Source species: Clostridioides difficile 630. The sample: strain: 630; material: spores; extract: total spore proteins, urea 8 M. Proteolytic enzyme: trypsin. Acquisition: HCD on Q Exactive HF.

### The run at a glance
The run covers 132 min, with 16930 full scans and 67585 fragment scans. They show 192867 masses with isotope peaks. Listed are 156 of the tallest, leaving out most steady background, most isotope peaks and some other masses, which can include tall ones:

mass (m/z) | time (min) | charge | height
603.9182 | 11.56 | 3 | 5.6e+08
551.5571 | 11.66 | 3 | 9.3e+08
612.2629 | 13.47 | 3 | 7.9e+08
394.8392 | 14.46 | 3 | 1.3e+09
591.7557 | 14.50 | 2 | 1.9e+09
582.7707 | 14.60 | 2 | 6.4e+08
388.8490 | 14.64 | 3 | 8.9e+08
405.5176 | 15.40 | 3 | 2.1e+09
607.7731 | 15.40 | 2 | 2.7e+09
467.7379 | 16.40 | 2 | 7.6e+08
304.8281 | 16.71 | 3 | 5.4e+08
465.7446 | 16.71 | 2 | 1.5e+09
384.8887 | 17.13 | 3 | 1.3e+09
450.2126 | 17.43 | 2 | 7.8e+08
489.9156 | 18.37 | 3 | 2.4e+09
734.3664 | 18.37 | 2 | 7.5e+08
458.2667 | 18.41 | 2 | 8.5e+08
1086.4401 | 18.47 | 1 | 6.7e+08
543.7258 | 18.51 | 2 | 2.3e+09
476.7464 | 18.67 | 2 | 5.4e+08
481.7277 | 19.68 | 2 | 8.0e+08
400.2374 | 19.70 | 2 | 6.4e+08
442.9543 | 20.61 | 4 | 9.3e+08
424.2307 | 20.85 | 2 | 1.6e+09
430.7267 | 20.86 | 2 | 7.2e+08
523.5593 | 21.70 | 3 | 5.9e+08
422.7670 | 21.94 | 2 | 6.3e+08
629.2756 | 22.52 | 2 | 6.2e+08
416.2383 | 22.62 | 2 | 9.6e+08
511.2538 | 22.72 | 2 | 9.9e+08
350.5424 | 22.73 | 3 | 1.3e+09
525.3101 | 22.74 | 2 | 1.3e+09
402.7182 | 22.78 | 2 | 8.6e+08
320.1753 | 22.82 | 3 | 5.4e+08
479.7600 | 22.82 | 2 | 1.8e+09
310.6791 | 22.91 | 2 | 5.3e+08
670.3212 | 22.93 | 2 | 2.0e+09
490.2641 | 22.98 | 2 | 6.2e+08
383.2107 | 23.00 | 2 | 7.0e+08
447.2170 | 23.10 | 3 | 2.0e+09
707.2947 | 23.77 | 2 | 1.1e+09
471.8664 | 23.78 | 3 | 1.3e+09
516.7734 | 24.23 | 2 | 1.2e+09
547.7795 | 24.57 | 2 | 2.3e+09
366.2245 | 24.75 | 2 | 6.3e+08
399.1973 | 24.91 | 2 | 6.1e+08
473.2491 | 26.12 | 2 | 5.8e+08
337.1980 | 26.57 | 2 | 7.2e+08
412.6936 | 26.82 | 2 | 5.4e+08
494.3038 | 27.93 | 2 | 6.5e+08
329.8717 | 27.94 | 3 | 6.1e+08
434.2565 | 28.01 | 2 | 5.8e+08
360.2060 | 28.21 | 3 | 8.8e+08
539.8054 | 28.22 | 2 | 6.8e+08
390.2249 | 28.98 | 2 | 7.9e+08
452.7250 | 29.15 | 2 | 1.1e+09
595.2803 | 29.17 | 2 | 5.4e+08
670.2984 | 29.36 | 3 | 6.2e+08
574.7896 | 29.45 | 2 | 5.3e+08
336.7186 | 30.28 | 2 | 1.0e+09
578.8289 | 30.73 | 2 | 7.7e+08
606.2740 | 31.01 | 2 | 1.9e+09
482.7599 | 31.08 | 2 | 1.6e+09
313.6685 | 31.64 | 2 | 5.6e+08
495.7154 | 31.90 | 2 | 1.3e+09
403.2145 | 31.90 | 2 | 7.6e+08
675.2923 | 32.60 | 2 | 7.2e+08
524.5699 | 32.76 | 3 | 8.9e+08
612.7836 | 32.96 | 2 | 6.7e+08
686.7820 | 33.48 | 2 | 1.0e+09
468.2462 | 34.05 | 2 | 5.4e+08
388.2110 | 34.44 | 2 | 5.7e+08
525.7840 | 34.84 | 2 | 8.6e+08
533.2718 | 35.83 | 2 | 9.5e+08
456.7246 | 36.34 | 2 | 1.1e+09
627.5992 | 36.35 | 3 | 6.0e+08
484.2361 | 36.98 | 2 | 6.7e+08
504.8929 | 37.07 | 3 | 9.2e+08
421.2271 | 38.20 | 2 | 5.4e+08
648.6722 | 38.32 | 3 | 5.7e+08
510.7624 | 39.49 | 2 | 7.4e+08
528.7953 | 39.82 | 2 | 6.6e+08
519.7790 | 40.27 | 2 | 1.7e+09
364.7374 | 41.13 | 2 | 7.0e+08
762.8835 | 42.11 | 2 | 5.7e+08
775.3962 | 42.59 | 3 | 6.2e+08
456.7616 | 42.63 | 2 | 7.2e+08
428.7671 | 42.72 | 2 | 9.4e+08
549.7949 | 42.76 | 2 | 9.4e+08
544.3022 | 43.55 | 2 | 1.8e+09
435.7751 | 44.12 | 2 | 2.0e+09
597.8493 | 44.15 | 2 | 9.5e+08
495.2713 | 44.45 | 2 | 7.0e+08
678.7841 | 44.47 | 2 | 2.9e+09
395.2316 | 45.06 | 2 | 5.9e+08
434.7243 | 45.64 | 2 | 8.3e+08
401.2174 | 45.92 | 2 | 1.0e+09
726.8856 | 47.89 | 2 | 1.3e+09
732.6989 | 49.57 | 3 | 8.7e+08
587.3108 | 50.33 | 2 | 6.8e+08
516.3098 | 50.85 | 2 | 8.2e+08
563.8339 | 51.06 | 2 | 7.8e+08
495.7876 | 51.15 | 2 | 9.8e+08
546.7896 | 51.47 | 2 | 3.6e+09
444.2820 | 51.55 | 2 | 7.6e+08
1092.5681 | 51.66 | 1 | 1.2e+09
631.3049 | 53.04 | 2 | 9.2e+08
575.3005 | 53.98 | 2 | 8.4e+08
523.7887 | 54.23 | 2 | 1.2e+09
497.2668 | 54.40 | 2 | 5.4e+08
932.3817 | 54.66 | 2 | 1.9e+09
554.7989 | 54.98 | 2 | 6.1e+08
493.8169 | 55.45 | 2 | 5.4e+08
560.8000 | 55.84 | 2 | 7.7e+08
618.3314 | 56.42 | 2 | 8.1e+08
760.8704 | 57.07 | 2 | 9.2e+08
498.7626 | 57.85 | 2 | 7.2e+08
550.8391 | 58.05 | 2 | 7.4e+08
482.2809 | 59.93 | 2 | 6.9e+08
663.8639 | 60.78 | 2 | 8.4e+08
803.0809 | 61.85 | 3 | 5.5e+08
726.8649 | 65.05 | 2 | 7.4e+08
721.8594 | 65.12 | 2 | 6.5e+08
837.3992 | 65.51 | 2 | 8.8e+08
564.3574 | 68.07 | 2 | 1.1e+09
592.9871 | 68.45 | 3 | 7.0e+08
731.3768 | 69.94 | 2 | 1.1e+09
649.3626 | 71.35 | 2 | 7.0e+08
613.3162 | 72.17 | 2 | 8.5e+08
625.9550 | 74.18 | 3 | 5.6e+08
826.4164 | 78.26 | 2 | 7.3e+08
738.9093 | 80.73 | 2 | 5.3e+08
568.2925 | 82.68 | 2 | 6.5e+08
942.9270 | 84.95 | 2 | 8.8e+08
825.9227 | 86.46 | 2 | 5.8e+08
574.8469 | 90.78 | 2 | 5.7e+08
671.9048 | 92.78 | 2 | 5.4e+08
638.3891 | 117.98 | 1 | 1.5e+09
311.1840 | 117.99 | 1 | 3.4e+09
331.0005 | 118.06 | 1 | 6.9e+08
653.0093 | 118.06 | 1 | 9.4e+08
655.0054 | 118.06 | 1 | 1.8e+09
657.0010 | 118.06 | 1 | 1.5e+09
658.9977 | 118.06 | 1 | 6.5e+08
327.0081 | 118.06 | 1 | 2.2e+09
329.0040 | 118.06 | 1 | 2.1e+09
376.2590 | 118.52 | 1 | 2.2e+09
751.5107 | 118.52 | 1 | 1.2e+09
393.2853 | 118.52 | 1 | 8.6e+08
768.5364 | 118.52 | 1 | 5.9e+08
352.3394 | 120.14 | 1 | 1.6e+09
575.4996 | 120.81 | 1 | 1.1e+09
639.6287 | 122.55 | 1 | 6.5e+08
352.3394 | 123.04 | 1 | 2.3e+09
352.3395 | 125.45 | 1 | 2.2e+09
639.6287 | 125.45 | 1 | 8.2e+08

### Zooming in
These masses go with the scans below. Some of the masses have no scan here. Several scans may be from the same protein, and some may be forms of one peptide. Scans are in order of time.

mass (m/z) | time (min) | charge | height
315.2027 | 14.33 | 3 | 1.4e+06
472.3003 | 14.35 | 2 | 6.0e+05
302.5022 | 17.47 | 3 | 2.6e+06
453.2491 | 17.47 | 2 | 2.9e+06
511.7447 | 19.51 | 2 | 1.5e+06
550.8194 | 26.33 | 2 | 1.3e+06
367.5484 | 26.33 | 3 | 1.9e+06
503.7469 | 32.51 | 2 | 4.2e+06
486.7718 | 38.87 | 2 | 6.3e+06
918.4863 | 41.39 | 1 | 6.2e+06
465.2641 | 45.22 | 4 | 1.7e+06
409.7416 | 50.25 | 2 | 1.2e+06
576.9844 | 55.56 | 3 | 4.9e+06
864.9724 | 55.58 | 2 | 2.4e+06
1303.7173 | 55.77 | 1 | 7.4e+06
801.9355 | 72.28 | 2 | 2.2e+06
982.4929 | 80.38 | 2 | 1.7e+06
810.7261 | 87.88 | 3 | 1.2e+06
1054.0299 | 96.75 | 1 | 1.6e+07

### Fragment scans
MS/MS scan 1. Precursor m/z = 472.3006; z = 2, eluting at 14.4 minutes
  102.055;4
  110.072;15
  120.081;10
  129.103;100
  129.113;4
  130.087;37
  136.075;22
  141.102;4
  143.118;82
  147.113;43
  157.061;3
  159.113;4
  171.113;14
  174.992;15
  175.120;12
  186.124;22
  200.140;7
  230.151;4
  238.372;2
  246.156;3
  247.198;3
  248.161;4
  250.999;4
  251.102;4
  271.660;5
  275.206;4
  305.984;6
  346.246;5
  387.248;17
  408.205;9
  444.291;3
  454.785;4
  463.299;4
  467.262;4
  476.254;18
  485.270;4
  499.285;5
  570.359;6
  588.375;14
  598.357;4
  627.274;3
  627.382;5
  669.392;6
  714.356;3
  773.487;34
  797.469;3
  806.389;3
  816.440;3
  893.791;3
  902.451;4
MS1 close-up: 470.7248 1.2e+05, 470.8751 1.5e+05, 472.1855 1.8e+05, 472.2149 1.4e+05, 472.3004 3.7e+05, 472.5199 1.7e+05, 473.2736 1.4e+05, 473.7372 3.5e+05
Explained peaks:
- imm(E), 102.055
- y1-H2O, 129.103
- y1-NH3, 130.087
- a2, 143.118
- y1, 147.113
- b2, 171.113
- internal GK, 186.124
- a3, 200.140
- y2, 275.206
- y3, 346.246
- y7²⁺, 387.248
- prec-H2O²⁺, 463.299
- b5-H2O, 467.262
- b5, 485.270
- y5-H2O, 570.359
- y5, 588.375
- b6, 598.357
- b7, 669.392
- y7, 773.487
Putative peptide: GIGKEIAKK 0.99
Source protein: 3-oxoacyl-[acyl-carrier-protein] reductase (fabG, Q18B45)

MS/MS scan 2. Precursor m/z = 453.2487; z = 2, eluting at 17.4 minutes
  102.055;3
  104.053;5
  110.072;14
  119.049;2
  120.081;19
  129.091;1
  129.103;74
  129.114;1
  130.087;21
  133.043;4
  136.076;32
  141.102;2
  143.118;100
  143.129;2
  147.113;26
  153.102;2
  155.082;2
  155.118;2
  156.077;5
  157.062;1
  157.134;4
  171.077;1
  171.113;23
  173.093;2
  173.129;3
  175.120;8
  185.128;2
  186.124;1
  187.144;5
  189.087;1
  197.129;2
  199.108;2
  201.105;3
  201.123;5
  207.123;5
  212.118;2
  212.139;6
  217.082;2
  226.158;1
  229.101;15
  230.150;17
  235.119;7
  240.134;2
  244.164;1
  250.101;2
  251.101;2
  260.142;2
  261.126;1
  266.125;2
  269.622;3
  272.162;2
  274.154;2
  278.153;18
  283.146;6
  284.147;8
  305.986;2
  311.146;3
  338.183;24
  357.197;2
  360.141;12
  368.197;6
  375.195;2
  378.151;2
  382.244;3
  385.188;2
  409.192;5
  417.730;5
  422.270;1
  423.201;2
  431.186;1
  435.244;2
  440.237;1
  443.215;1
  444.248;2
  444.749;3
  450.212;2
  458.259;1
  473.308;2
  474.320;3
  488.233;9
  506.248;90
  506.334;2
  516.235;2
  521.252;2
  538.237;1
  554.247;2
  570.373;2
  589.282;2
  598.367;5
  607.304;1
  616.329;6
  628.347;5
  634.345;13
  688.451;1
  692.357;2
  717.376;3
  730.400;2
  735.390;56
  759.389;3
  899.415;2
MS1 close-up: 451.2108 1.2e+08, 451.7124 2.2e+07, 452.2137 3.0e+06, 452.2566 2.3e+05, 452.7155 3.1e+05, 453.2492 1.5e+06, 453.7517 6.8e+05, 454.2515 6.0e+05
Explained peaks:
- imm(M), 104.053
- y1-H2O, 129.103
- y1-NH3, 130.087
- a2, 143.118
- y1, 147.113
- b2-H2O, 153.102
- b2, 171.113
- internal VT-CO, 173.129
- internal PM-CO, 201.105
- internal VT, 201.123
- internal TK-H2O, 212.139
- internal PM, 229.101
- internal TK, 230.150
- a3, 244.164
- y2-H2O, 260.142
- y2-NH3, 261.126
- b3, 272.162
- y2, 278.153
- internal KPM, 357.197
- internal PMM, 360.141
- y6²⁺, 368.197
- b4-H2O, 382.244
- y3, 409.192
- y7²⁺, 417.730
- prec-H2O²⁺, 444.248
- y4-H2O, 488.233
- y4, 506.248
- b6, 628.347
- y5, 634.345
- y6-H2O, 717.376
- y6, 735.390
- b7, 759.389
Putative peptide: AVTKPMMK 0.99
Source protein: 3-oxoacyl-[acyl-carrier-protein] reductase (fabG, Q18B45)

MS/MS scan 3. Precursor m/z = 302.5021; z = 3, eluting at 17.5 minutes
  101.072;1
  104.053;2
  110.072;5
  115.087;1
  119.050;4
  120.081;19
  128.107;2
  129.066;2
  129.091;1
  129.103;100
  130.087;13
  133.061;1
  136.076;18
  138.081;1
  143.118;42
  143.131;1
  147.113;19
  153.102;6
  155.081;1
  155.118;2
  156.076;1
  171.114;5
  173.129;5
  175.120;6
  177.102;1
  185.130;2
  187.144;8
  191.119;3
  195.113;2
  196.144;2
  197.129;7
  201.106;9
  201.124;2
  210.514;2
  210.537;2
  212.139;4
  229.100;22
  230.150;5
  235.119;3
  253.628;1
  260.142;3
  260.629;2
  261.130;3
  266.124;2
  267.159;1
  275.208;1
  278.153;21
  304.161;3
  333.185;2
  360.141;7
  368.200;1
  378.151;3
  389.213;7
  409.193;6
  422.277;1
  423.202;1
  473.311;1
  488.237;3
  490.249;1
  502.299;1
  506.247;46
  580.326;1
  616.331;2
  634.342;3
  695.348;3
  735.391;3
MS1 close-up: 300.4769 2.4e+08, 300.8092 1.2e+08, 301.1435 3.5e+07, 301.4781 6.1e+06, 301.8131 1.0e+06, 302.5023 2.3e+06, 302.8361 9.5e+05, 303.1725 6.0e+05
The same neutral mass as scan 2, in a different charge state and at about the same time. Recurring here: that scan's b2, y1, y2, y3, y4, y5, y6 and y6²⁺.
Explained peaks:
- imm(M), 104.053
- y1-H2O, 129.103
- y1-NH3, 130.087
- a2, 143.118
- y1, 147.113
- b2-H2O, 153.102
- b2, 171.114
- y4²⁺, 253.628
- y2-H2O, 260.142
- y2-NH3, 261.130
- y2, 278.153
- internal PMM, 360.141
- y6²⁺, 368.200
- y3, 409.193
- y4-H2O, 488.237
- y4, 506.247
- y5, 634.342
- y6, 735.391
Putative peptide: AVTKPMMK 0.99
Source protein: 3-oxoacyl-[acyl-carrier-protein] reductase (fabG, Q18B45)

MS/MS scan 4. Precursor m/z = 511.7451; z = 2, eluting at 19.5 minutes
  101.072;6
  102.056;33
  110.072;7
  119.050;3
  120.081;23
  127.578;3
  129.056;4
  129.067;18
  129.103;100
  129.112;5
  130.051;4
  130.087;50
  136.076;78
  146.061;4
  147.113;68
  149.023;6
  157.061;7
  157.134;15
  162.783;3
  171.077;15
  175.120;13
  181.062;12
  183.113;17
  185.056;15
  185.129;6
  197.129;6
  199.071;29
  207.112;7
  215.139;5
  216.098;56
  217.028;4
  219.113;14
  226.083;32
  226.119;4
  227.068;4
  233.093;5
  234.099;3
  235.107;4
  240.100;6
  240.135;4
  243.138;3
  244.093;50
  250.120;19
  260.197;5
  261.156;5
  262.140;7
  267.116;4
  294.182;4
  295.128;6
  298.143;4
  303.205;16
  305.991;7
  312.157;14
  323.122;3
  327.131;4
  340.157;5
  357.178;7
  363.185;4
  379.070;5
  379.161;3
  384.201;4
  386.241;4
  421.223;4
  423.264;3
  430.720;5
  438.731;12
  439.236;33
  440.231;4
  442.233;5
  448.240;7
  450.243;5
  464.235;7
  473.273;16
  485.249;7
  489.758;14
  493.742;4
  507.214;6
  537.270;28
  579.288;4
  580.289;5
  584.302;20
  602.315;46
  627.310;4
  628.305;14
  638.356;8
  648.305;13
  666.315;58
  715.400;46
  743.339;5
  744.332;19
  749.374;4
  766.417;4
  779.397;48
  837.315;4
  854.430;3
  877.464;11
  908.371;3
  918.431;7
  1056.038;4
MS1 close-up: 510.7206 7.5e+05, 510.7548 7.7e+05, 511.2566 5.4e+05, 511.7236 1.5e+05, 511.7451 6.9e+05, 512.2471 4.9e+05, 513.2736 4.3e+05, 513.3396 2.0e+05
Explained peaks:
- imm(E), 102.056
- y1-H2O, 129.103
- y1-NH3, 130.087
- y1, 147.113
- a2, 216.098
- b2-H2O, 226.083
- b2-NH3, 227.068
- b2, 244.093
- y3, 303.205
- b3-NH3, 340.157
- b3, 357.178
- y4-CH4SO, 386.241
- y4, 450.243
- y5-CH4SO, 473.273
- y5, 537.270
- y6-CH4SO, 602.315
- y6-H2O, 648.305
- y6, 666.315
- y7-CH4SO, 715.400
- y7, 779.397
Putative peptide: NEIESM[Oxidation]GVK 0.99
Source protein: 3-oxoacyl-[acyl-carrier-protein] reductase (fabG, Q18B45)

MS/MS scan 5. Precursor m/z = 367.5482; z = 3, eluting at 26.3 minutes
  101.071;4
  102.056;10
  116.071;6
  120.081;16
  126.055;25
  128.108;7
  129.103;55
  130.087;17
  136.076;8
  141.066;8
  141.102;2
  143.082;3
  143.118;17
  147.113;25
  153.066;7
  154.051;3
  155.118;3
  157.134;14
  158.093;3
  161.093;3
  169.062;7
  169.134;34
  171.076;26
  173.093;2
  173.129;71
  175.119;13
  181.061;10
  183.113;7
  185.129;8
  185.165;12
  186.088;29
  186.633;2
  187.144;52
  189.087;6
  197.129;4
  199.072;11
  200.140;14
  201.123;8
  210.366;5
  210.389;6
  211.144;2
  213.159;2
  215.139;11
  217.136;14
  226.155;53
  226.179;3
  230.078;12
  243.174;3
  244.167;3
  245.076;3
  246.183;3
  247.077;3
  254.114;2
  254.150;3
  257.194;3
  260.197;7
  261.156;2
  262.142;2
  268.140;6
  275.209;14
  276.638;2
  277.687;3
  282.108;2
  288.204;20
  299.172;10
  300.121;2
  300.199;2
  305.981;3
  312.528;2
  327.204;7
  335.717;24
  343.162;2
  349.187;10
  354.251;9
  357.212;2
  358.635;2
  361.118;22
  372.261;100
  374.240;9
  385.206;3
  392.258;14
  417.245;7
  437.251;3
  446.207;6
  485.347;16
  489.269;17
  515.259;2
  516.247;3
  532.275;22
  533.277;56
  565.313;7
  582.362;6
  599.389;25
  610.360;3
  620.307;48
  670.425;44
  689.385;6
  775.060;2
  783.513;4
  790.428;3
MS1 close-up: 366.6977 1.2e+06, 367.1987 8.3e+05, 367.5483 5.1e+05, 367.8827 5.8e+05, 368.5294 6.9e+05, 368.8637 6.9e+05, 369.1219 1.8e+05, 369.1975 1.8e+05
Explained peaks:
- a1, 102.056
- y1-H2O, 129.103
- y1-NH3, 130.087
- y1, 147.113
- y3²⁺, 186.633
- a2, 189.087
- b2-H2O, 199.072
- y4²⁺, 243.174
- y2, 275.209
- internal LAN, 299.172
- b3-H2O, 300.121
- y5²⁺, 300.199
- y6-NH3²⁺, 327.204
- y6²⁺, 335.717
- y3-H2O, 354.251
- y3, 372.261
- y7²⁺, 392.258
- y4, 485.347
- y5-NH3, 582.362
- y5, 599.389
- y6, 670.425
- y7, 783.513
Putative peptide: ESTLANIPKK 0.99
Source protein: 3-oxoacyl-[acyl-carrier-protein] reductase (fabG, Q18B45)

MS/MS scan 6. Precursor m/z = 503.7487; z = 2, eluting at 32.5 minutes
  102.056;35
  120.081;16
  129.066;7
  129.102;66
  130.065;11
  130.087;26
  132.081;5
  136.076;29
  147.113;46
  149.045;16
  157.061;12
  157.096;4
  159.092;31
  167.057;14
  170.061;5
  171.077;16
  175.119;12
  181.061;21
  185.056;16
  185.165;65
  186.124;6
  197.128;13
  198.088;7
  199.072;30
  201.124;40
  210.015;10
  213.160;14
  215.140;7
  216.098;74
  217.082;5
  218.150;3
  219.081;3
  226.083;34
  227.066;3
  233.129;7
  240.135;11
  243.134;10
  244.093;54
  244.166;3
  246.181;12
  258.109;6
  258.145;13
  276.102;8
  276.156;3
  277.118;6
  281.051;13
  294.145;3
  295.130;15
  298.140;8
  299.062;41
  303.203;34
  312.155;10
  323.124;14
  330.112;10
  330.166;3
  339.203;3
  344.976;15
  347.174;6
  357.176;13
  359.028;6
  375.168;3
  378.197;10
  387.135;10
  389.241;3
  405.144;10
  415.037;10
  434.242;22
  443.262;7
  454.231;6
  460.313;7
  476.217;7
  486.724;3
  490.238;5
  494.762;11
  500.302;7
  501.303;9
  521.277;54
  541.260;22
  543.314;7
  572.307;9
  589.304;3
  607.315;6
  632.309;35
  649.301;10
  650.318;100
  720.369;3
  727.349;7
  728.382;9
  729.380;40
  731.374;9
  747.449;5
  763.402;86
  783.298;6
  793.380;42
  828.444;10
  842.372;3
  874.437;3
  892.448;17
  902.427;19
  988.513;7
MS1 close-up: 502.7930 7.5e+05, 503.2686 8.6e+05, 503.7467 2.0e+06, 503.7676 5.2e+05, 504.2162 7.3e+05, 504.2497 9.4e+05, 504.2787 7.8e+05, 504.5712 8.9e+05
Relative to scan 4, the neutral mass is about 15.99 Da lighter. Recurring here: that scan's b2, b3, y1 and y3. Shifted by that mass: that scan's y4 to 434.242, y5 to 521.277, y6 to 650.318, y7 to 763.402.
Explained peaks:
- imm(E), 102.056
- y1-H2O, 129.102
- y1-NH3, 130.087
- y1, 147.113
- a2, 216.098
- b2-H2O, 226.083
- b2-NH3, 227.066
- b2, 244.093
- y2, 246.181
- internal SMG, 276.102
- y3, 303.203
- internal IES-H2O, 312.155
- internal IES, 330.166
- b3, 357.176
- internal SMGV, 375.168
- internal ESMG, 405.144
- y4, 434.242
- y5, 521.277
- y6-H2O, 632.309
- y6, 650.318
- y7, 763.402
- b8-H2O, 842.372
- y8-H2O, 874.437
- y8, 892.448
Putative peptide: NEIESMGVK 0.99
Source protein: 3-oxoacyl-[acyl-carrier-protein] reductase (fabG, Q18B45)

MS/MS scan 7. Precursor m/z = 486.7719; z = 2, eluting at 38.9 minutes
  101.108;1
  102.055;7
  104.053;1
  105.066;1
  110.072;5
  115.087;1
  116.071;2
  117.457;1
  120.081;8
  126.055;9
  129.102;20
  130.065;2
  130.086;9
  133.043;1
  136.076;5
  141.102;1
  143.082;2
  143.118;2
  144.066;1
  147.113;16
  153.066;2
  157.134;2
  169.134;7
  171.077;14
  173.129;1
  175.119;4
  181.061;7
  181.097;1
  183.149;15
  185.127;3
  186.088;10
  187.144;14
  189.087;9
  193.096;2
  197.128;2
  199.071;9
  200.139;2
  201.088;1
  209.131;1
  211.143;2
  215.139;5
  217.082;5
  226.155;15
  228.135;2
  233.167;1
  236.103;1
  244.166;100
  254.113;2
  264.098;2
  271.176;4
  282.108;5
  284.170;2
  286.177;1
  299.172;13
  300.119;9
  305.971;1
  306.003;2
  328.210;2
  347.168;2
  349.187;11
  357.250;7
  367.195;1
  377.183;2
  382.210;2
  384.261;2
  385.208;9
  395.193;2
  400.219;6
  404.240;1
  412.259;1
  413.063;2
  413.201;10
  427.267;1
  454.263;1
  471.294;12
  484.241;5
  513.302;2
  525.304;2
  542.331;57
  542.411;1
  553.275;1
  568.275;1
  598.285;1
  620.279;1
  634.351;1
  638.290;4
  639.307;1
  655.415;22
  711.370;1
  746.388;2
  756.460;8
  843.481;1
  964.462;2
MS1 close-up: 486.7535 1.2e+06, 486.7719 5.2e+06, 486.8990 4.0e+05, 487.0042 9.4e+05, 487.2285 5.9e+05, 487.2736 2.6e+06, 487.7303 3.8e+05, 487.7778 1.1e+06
Relative to scan 5, this peptide measures about 128.09 Da lighter. The peaks in common include scan 5's y1. Moved by the same mass: scan 5's y3 to 244.166 (y2 here), y4 to 357.250 (y3 here), y5 to 471.294 (y4 here), y6 to 542.331 (y5 here), y7 to 655.415 (y6 here).
Explained peaks:
- imm(K), 101.108
- a1, 102.055
- y1-H2O, 129.102
- y1-NH3, 130.086
- y1, 147.113
- internal LA-CO, 157.134
- internal IP-CO, 183.149
- internal LA, 185.127
- internal AN, 186.088
- internal TL-CO, 187.144
- a2, 189.087
- internal TL-H2O, 197.128
- b2-H2O, 199.071
- internal NI-CO, 200.139
- internal IP, 211.143
- internal TL, 215.139
- b2, 217.082
- y2-H2O, 226.155
- internal NI, 228.135
- y2, 244.166
- internal TLA, 286.177
- internal LAN, 299.172
- b3-H2O, 300.119
- y6²⁺, 328.210
- y3, 357.250
- internal TLAN, 400.219
- internal LANI, 412.259
- b4-H2O, 413.201
- y4-NH3, 454.263
- y4, 471.294
- b5-H2O, 484.241
- y5-NH3, 525.304
- y5, 542.331
- b6-H2O, 598.285
- y6, 655.415
- b7-H2O, 711.370
- y7, 756.460
Putative peptide: ESTLANIPK 0.99
Source protein: 3-oxoacyl-[acyl-carrier-protein] reductase (fabG, Q18B45)

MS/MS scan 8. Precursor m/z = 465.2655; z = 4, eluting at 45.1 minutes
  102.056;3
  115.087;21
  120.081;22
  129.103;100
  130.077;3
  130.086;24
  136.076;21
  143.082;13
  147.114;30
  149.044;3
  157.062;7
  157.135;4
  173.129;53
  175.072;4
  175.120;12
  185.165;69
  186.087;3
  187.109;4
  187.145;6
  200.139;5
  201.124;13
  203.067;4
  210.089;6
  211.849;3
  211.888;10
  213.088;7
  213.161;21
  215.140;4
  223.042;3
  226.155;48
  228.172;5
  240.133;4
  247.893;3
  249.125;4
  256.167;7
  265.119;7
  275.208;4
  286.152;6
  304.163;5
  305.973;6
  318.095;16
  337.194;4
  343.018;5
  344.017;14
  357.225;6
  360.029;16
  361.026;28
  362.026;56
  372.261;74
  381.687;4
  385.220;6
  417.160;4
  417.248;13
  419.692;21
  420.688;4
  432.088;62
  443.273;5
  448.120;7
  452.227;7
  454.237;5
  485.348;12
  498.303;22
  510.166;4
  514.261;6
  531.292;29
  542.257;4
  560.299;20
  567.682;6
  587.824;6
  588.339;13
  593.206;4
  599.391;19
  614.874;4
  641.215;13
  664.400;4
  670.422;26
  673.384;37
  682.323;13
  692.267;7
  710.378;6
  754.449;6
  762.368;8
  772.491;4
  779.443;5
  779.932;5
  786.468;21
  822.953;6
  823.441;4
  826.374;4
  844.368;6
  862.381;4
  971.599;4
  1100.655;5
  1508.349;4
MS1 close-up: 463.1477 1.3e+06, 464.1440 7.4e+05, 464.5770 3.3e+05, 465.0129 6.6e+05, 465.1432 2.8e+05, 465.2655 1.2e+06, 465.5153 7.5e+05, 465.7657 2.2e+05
Explained peaks:
- imm(E), 102.056
- y1-H2O, 129.103
- y1-NH3, 130.086
- y1, 147.114
- a2, 185.165
- b2, 213.161
- y2, 275.208
- internal SDD, 318.095
- y3, 372.261
- y12³⁺, 443.273
- y4, 485.348
- y5, 599.391
- y11²⁺, 614.874
- y12²⁺, 664.400
- y6, 670.422
- y14²⁺, 779.443
- y15²⁺, 822.953
- y9, 971.599
- y10, 1100.655
Putative peptide: VLSDDVKESTLANIPKK via the M+1 peak 0.99
Source protein: 3-oxoacyl-[acyl-carrier-protein] reductase (fabG, Q18B45)

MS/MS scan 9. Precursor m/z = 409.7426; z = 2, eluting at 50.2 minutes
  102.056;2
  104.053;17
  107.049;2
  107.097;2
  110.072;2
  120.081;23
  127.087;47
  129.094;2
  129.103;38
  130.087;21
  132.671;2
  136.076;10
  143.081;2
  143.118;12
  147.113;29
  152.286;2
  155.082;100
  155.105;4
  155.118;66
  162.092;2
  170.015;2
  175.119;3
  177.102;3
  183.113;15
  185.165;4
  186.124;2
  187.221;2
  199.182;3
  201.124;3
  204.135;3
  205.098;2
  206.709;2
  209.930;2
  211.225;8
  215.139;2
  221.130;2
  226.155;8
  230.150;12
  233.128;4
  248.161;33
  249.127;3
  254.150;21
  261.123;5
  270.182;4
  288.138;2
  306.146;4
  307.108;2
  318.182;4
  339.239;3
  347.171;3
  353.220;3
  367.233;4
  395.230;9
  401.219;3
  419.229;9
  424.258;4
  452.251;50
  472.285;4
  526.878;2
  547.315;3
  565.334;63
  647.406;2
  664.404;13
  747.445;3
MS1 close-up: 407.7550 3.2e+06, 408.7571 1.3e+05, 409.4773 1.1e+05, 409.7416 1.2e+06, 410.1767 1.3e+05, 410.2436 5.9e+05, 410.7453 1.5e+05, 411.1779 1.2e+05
Explained peaks:
- imm(F), 120.081
- a2, 127.087
- y1-H2O, 129.103
- y1-NH3, 130.087
- y1, 147.113
- b2, 155.082
- internal GF-CO, 177.102
- internal GF, 205.098
- a3, 226.155
- y2-H2O, 230.150
- y2, 248.161
- b3, 254.150
- internal GVI, 270.182
- internal GFT, 306.146
- internal IGF, 318.182
- a4, 339.239
- b4, 367.233
- y3, 395.230
- internal IGFT, 419.229
- b5, 424.258
- y4, 452.251
- y5, 565.334
- y6, 664.404
Putative peptide: [Delta:H(2)C(2)]-AGVIGFTK 0.75
Source protein: 3-oxoacyl-[acyl-carrier-protein] reductase (fabG, Q18B45), if the peptide is right

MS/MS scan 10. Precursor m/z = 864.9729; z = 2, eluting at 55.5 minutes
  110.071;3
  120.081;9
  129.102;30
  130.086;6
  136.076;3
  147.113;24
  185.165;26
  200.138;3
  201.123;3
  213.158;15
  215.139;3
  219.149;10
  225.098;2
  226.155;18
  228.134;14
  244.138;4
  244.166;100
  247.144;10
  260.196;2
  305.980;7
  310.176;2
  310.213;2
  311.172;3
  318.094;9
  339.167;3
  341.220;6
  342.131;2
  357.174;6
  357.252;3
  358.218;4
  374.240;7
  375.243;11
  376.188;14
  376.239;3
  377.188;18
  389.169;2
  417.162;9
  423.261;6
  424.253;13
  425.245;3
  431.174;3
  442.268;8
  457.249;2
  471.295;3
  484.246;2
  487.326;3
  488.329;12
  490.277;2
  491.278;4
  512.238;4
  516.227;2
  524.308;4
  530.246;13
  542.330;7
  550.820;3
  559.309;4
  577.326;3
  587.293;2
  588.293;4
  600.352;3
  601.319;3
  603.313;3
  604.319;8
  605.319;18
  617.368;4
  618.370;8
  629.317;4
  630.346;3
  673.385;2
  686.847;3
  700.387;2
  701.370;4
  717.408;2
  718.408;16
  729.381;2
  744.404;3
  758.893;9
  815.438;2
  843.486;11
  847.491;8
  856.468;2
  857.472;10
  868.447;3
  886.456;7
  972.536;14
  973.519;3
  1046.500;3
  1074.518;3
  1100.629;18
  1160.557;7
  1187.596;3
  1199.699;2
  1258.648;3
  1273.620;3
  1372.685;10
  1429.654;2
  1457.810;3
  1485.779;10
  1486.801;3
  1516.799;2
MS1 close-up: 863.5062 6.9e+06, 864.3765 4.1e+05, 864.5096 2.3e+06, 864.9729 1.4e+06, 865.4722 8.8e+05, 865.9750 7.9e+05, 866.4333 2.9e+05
Relative to scan 7, the neutral mass is about 756.40 Da heavier. Recurring here: scan 7's y1, y2, y3, y4 and y5.
Explained peaks:
- y1-H2O, 129.102
- y1-NH3, 130.086
- y1, 147.113
- a2, 185.165
- internal NI-CO, 200.138
- internal LS, 201.123
- b2, 213.158
- internal TL, 215.139
- y2-H2O, 226.155
- internal NI, 228.134
- y2, 244.166
- internal SDD, 318.094
- y3, 357.252
- internal SDDV, 417.162
- internal LSDD, 431.174
- y4, 471.295
- b5-H2O, 512.238
- b5, 530.246
- y5, 542.330
- y10²⁺, 550.820
- y11²⁺, 600.352
- a6, 601.319
- b6, 629.317
- b13²⁺, 686.847
- y14²⁺, 758.893
- y15²⁺, 815.438
- y8, 843.486
- prec-NH3²⁺, 856.468
- b8-H2O, 868.447
- b8, 886.456
- y9, 972.536
- b10, 1074.518
- y10, 1100.629
- b11, 1187.596
- y11, 1199.699
- b12, 1258.648
- b13, 1372.685
- b14, 1485.779
- y14, 1516.799
Putative peptide: VLSDDVKESTLANIPK 0.99
Source protein: 3-oxoacyl-[acyl-carrier-protein] reductase (fabG, Q18B45)

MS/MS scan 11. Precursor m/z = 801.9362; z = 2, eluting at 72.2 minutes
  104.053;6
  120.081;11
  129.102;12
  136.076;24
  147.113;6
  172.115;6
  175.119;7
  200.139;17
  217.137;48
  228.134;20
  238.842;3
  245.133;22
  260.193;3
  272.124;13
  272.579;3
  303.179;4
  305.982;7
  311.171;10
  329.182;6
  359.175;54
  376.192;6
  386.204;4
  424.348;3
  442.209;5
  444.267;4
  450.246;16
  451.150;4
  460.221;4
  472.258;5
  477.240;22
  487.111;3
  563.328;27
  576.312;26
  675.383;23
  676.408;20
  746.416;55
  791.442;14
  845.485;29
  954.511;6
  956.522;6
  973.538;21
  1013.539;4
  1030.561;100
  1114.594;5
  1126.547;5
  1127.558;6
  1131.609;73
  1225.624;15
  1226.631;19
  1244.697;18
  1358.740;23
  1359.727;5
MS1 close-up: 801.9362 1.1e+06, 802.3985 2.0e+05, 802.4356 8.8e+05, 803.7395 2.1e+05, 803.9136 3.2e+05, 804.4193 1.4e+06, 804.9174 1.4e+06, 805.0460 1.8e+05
Explained peaks:
- imm(M), 104.053
- y1, 175.119
- internal IN-CO, 200.139
- a2, 217.137
- internal IN, 228.134
- b2, 245.133
- internal NLT-H2O, 311.171
- internal NLT, 329.182
- b3, 359.175
- y4, 376.192
- internal NLTG, 386.204
- a4, 444.267
- y5-NH3, 460.221
- b4, 472.258
- y5, 477.240
- y6, 576.312
- y7, 675.383
- y8, 746.416
- y9, 845.485
- y10-NH3, 956.522
- y10, 973.538
- y11-NH3, 1013.539
- y11, 1030.561
- y12-NH3, 1114.594
- y12, 1131.609
- y13, 1244.697
- y14, 1358.740
Putative peptide: MINLTGQVAVVTGGSR 0.99
Source protein: 3-oxoacyl-[acyl-carrier-protein] reductase (fabG, Q18B45)

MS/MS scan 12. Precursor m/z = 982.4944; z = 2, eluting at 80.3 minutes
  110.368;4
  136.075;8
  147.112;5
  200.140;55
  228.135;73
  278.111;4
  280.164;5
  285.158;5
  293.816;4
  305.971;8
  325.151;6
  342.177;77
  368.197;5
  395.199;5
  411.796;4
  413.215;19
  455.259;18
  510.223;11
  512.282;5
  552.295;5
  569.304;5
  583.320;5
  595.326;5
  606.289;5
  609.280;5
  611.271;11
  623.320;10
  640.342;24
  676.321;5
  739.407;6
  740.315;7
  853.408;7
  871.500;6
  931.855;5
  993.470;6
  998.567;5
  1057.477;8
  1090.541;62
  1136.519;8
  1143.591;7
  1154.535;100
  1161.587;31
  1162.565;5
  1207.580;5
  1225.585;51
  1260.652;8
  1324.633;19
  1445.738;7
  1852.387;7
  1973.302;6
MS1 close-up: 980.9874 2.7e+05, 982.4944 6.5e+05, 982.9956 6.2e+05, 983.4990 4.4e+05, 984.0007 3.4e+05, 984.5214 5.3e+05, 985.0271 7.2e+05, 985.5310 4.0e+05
Explained peaks:
- y1, 147.112
- a2, 200.140
- b2, 228.135
- internal NAV, 285.158
- b3-NH3, 325.151
- b3, 342.177
- y3, 395.199
- internal NINA, 413.215
- b4, 455.259
- y4, 510.223
- b5, 569.304
- y5, 611.271
- b6-NH3, 623.320
- b6, 640.342
- b7, 739.407
- y6, 740.315
- y7, 853.408
- y9, 1057.477
- y10-CH4SO, 1090.541
- y10-H2O, 1136.519
- y10, 1154.535
- y11-CH4SO, 1161.587
- y11-H2O, 1207.580
- y11, 1225.585
- y12-CH4SO, 1260.652
- y12, 1324.633
Putative peptide: NININAVAPGFIETDM[Oxidation]TK 0.99
Source protein: 3-oxoacyl-[acyl-carrier-protein] reductase (fabG, Q18B45)

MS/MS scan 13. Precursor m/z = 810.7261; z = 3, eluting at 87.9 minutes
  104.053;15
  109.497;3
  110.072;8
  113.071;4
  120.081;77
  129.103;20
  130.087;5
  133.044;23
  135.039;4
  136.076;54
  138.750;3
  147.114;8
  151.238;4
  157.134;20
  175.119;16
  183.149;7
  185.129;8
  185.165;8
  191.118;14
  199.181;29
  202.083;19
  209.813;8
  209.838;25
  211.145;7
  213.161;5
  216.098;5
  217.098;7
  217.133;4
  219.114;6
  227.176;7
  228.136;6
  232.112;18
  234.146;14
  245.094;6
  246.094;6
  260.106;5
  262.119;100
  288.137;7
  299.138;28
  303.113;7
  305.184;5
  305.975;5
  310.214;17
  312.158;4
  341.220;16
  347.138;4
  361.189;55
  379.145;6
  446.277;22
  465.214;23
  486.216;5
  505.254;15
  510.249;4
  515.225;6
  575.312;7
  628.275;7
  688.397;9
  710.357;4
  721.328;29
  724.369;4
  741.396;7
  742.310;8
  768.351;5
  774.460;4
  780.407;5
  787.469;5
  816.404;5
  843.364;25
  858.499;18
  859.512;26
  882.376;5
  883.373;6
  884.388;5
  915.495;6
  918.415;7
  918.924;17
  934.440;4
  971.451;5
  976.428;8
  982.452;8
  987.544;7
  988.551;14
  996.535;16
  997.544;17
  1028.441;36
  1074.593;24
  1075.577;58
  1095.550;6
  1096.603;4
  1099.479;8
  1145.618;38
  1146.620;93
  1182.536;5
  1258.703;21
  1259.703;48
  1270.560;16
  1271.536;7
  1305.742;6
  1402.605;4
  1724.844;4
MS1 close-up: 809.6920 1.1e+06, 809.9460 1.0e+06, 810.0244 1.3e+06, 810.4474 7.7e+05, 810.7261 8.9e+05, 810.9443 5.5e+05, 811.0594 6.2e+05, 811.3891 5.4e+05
Explained peaks:
- imm(M), 104.053
- y1-H2O, 129.103
- y1-NH3, 130.087
- imm(C(cam)), 133.044
- imm(Y), 136.076
- y1, 147.114
- a2, 199.181
- b2, 227.176
- y2, 234.146
- y3, 305.184
- b3, 341.220
- y4, 465.214
- y8²⁺, 486.216
- y5, 628.275
- b7-H2O, 741.396
- y6, 742.310
- y7, 843.364
- b9, 915.495
- y9, 1028.441
- y10, 1099.479
- y12, 1270.560
Putative peptide: IINMTSVVGIMGNAGQTNYC[Carbamidomethyl]ASK via the M+1 peak 0.98
Source protein: 3-oxoacyl-[acyl-carrier-protein] reductase (fabG, Q18B45)

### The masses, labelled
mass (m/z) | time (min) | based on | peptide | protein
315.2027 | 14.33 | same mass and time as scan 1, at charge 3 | GIGKEIAKK | fabG
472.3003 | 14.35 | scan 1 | GIGKEIAKK | fabG
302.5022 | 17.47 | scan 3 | AVTKPMMK | fabG
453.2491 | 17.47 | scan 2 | AVTKPMMK | fabG
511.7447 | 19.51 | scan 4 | NEIESM[Oxidation]GVK | fabG
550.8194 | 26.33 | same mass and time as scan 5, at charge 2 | ESTLANIPKK | fabG
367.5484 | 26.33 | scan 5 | ESTLANIPKK | fabG
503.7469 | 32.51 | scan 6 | NEIESMGVK | fabG
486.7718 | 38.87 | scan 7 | ESTLANIPK | fabG
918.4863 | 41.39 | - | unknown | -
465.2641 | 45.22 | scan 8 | VLSDDVKESTLANIPKK via the M+1 peak | fabG
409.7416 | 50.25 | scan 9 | [Delta:H(2)C(2)]-AGVIGFTK (uncertain) | fabG, if the peptide is right
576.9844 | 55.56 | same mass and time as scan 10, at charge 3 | VLSDDVKESTLANIPK | fabG
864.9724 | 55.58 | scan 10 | VLSDDVKESTLANIPK | fabG
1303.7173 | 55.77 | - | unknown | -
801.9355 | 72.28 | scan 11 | MINLTGQVAVVTGGSR | fabG
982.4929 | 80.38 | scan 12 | NININAVAPGFIETDM[Oxidation]TK | fabG
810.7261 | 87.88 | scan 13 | IINMTSVVGIMGNAGQTNYC[Carbamidomethyl]ASK via the M+1 peak | fabG
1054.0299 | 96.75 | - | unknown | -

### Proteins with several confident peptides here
- Scans 1, 2, 3, 4, 5, 6, 7, 8, 10, 11, 12 and 13: 10 peptides of 3-oxoacyl-[acyl-carrier-protein] reductase (fabG, Q18B45). These scans cover residues 1-25, 49-57, 125-132, 138-160 and 178-212 of its 249 residues. Scan 9 may belong here too.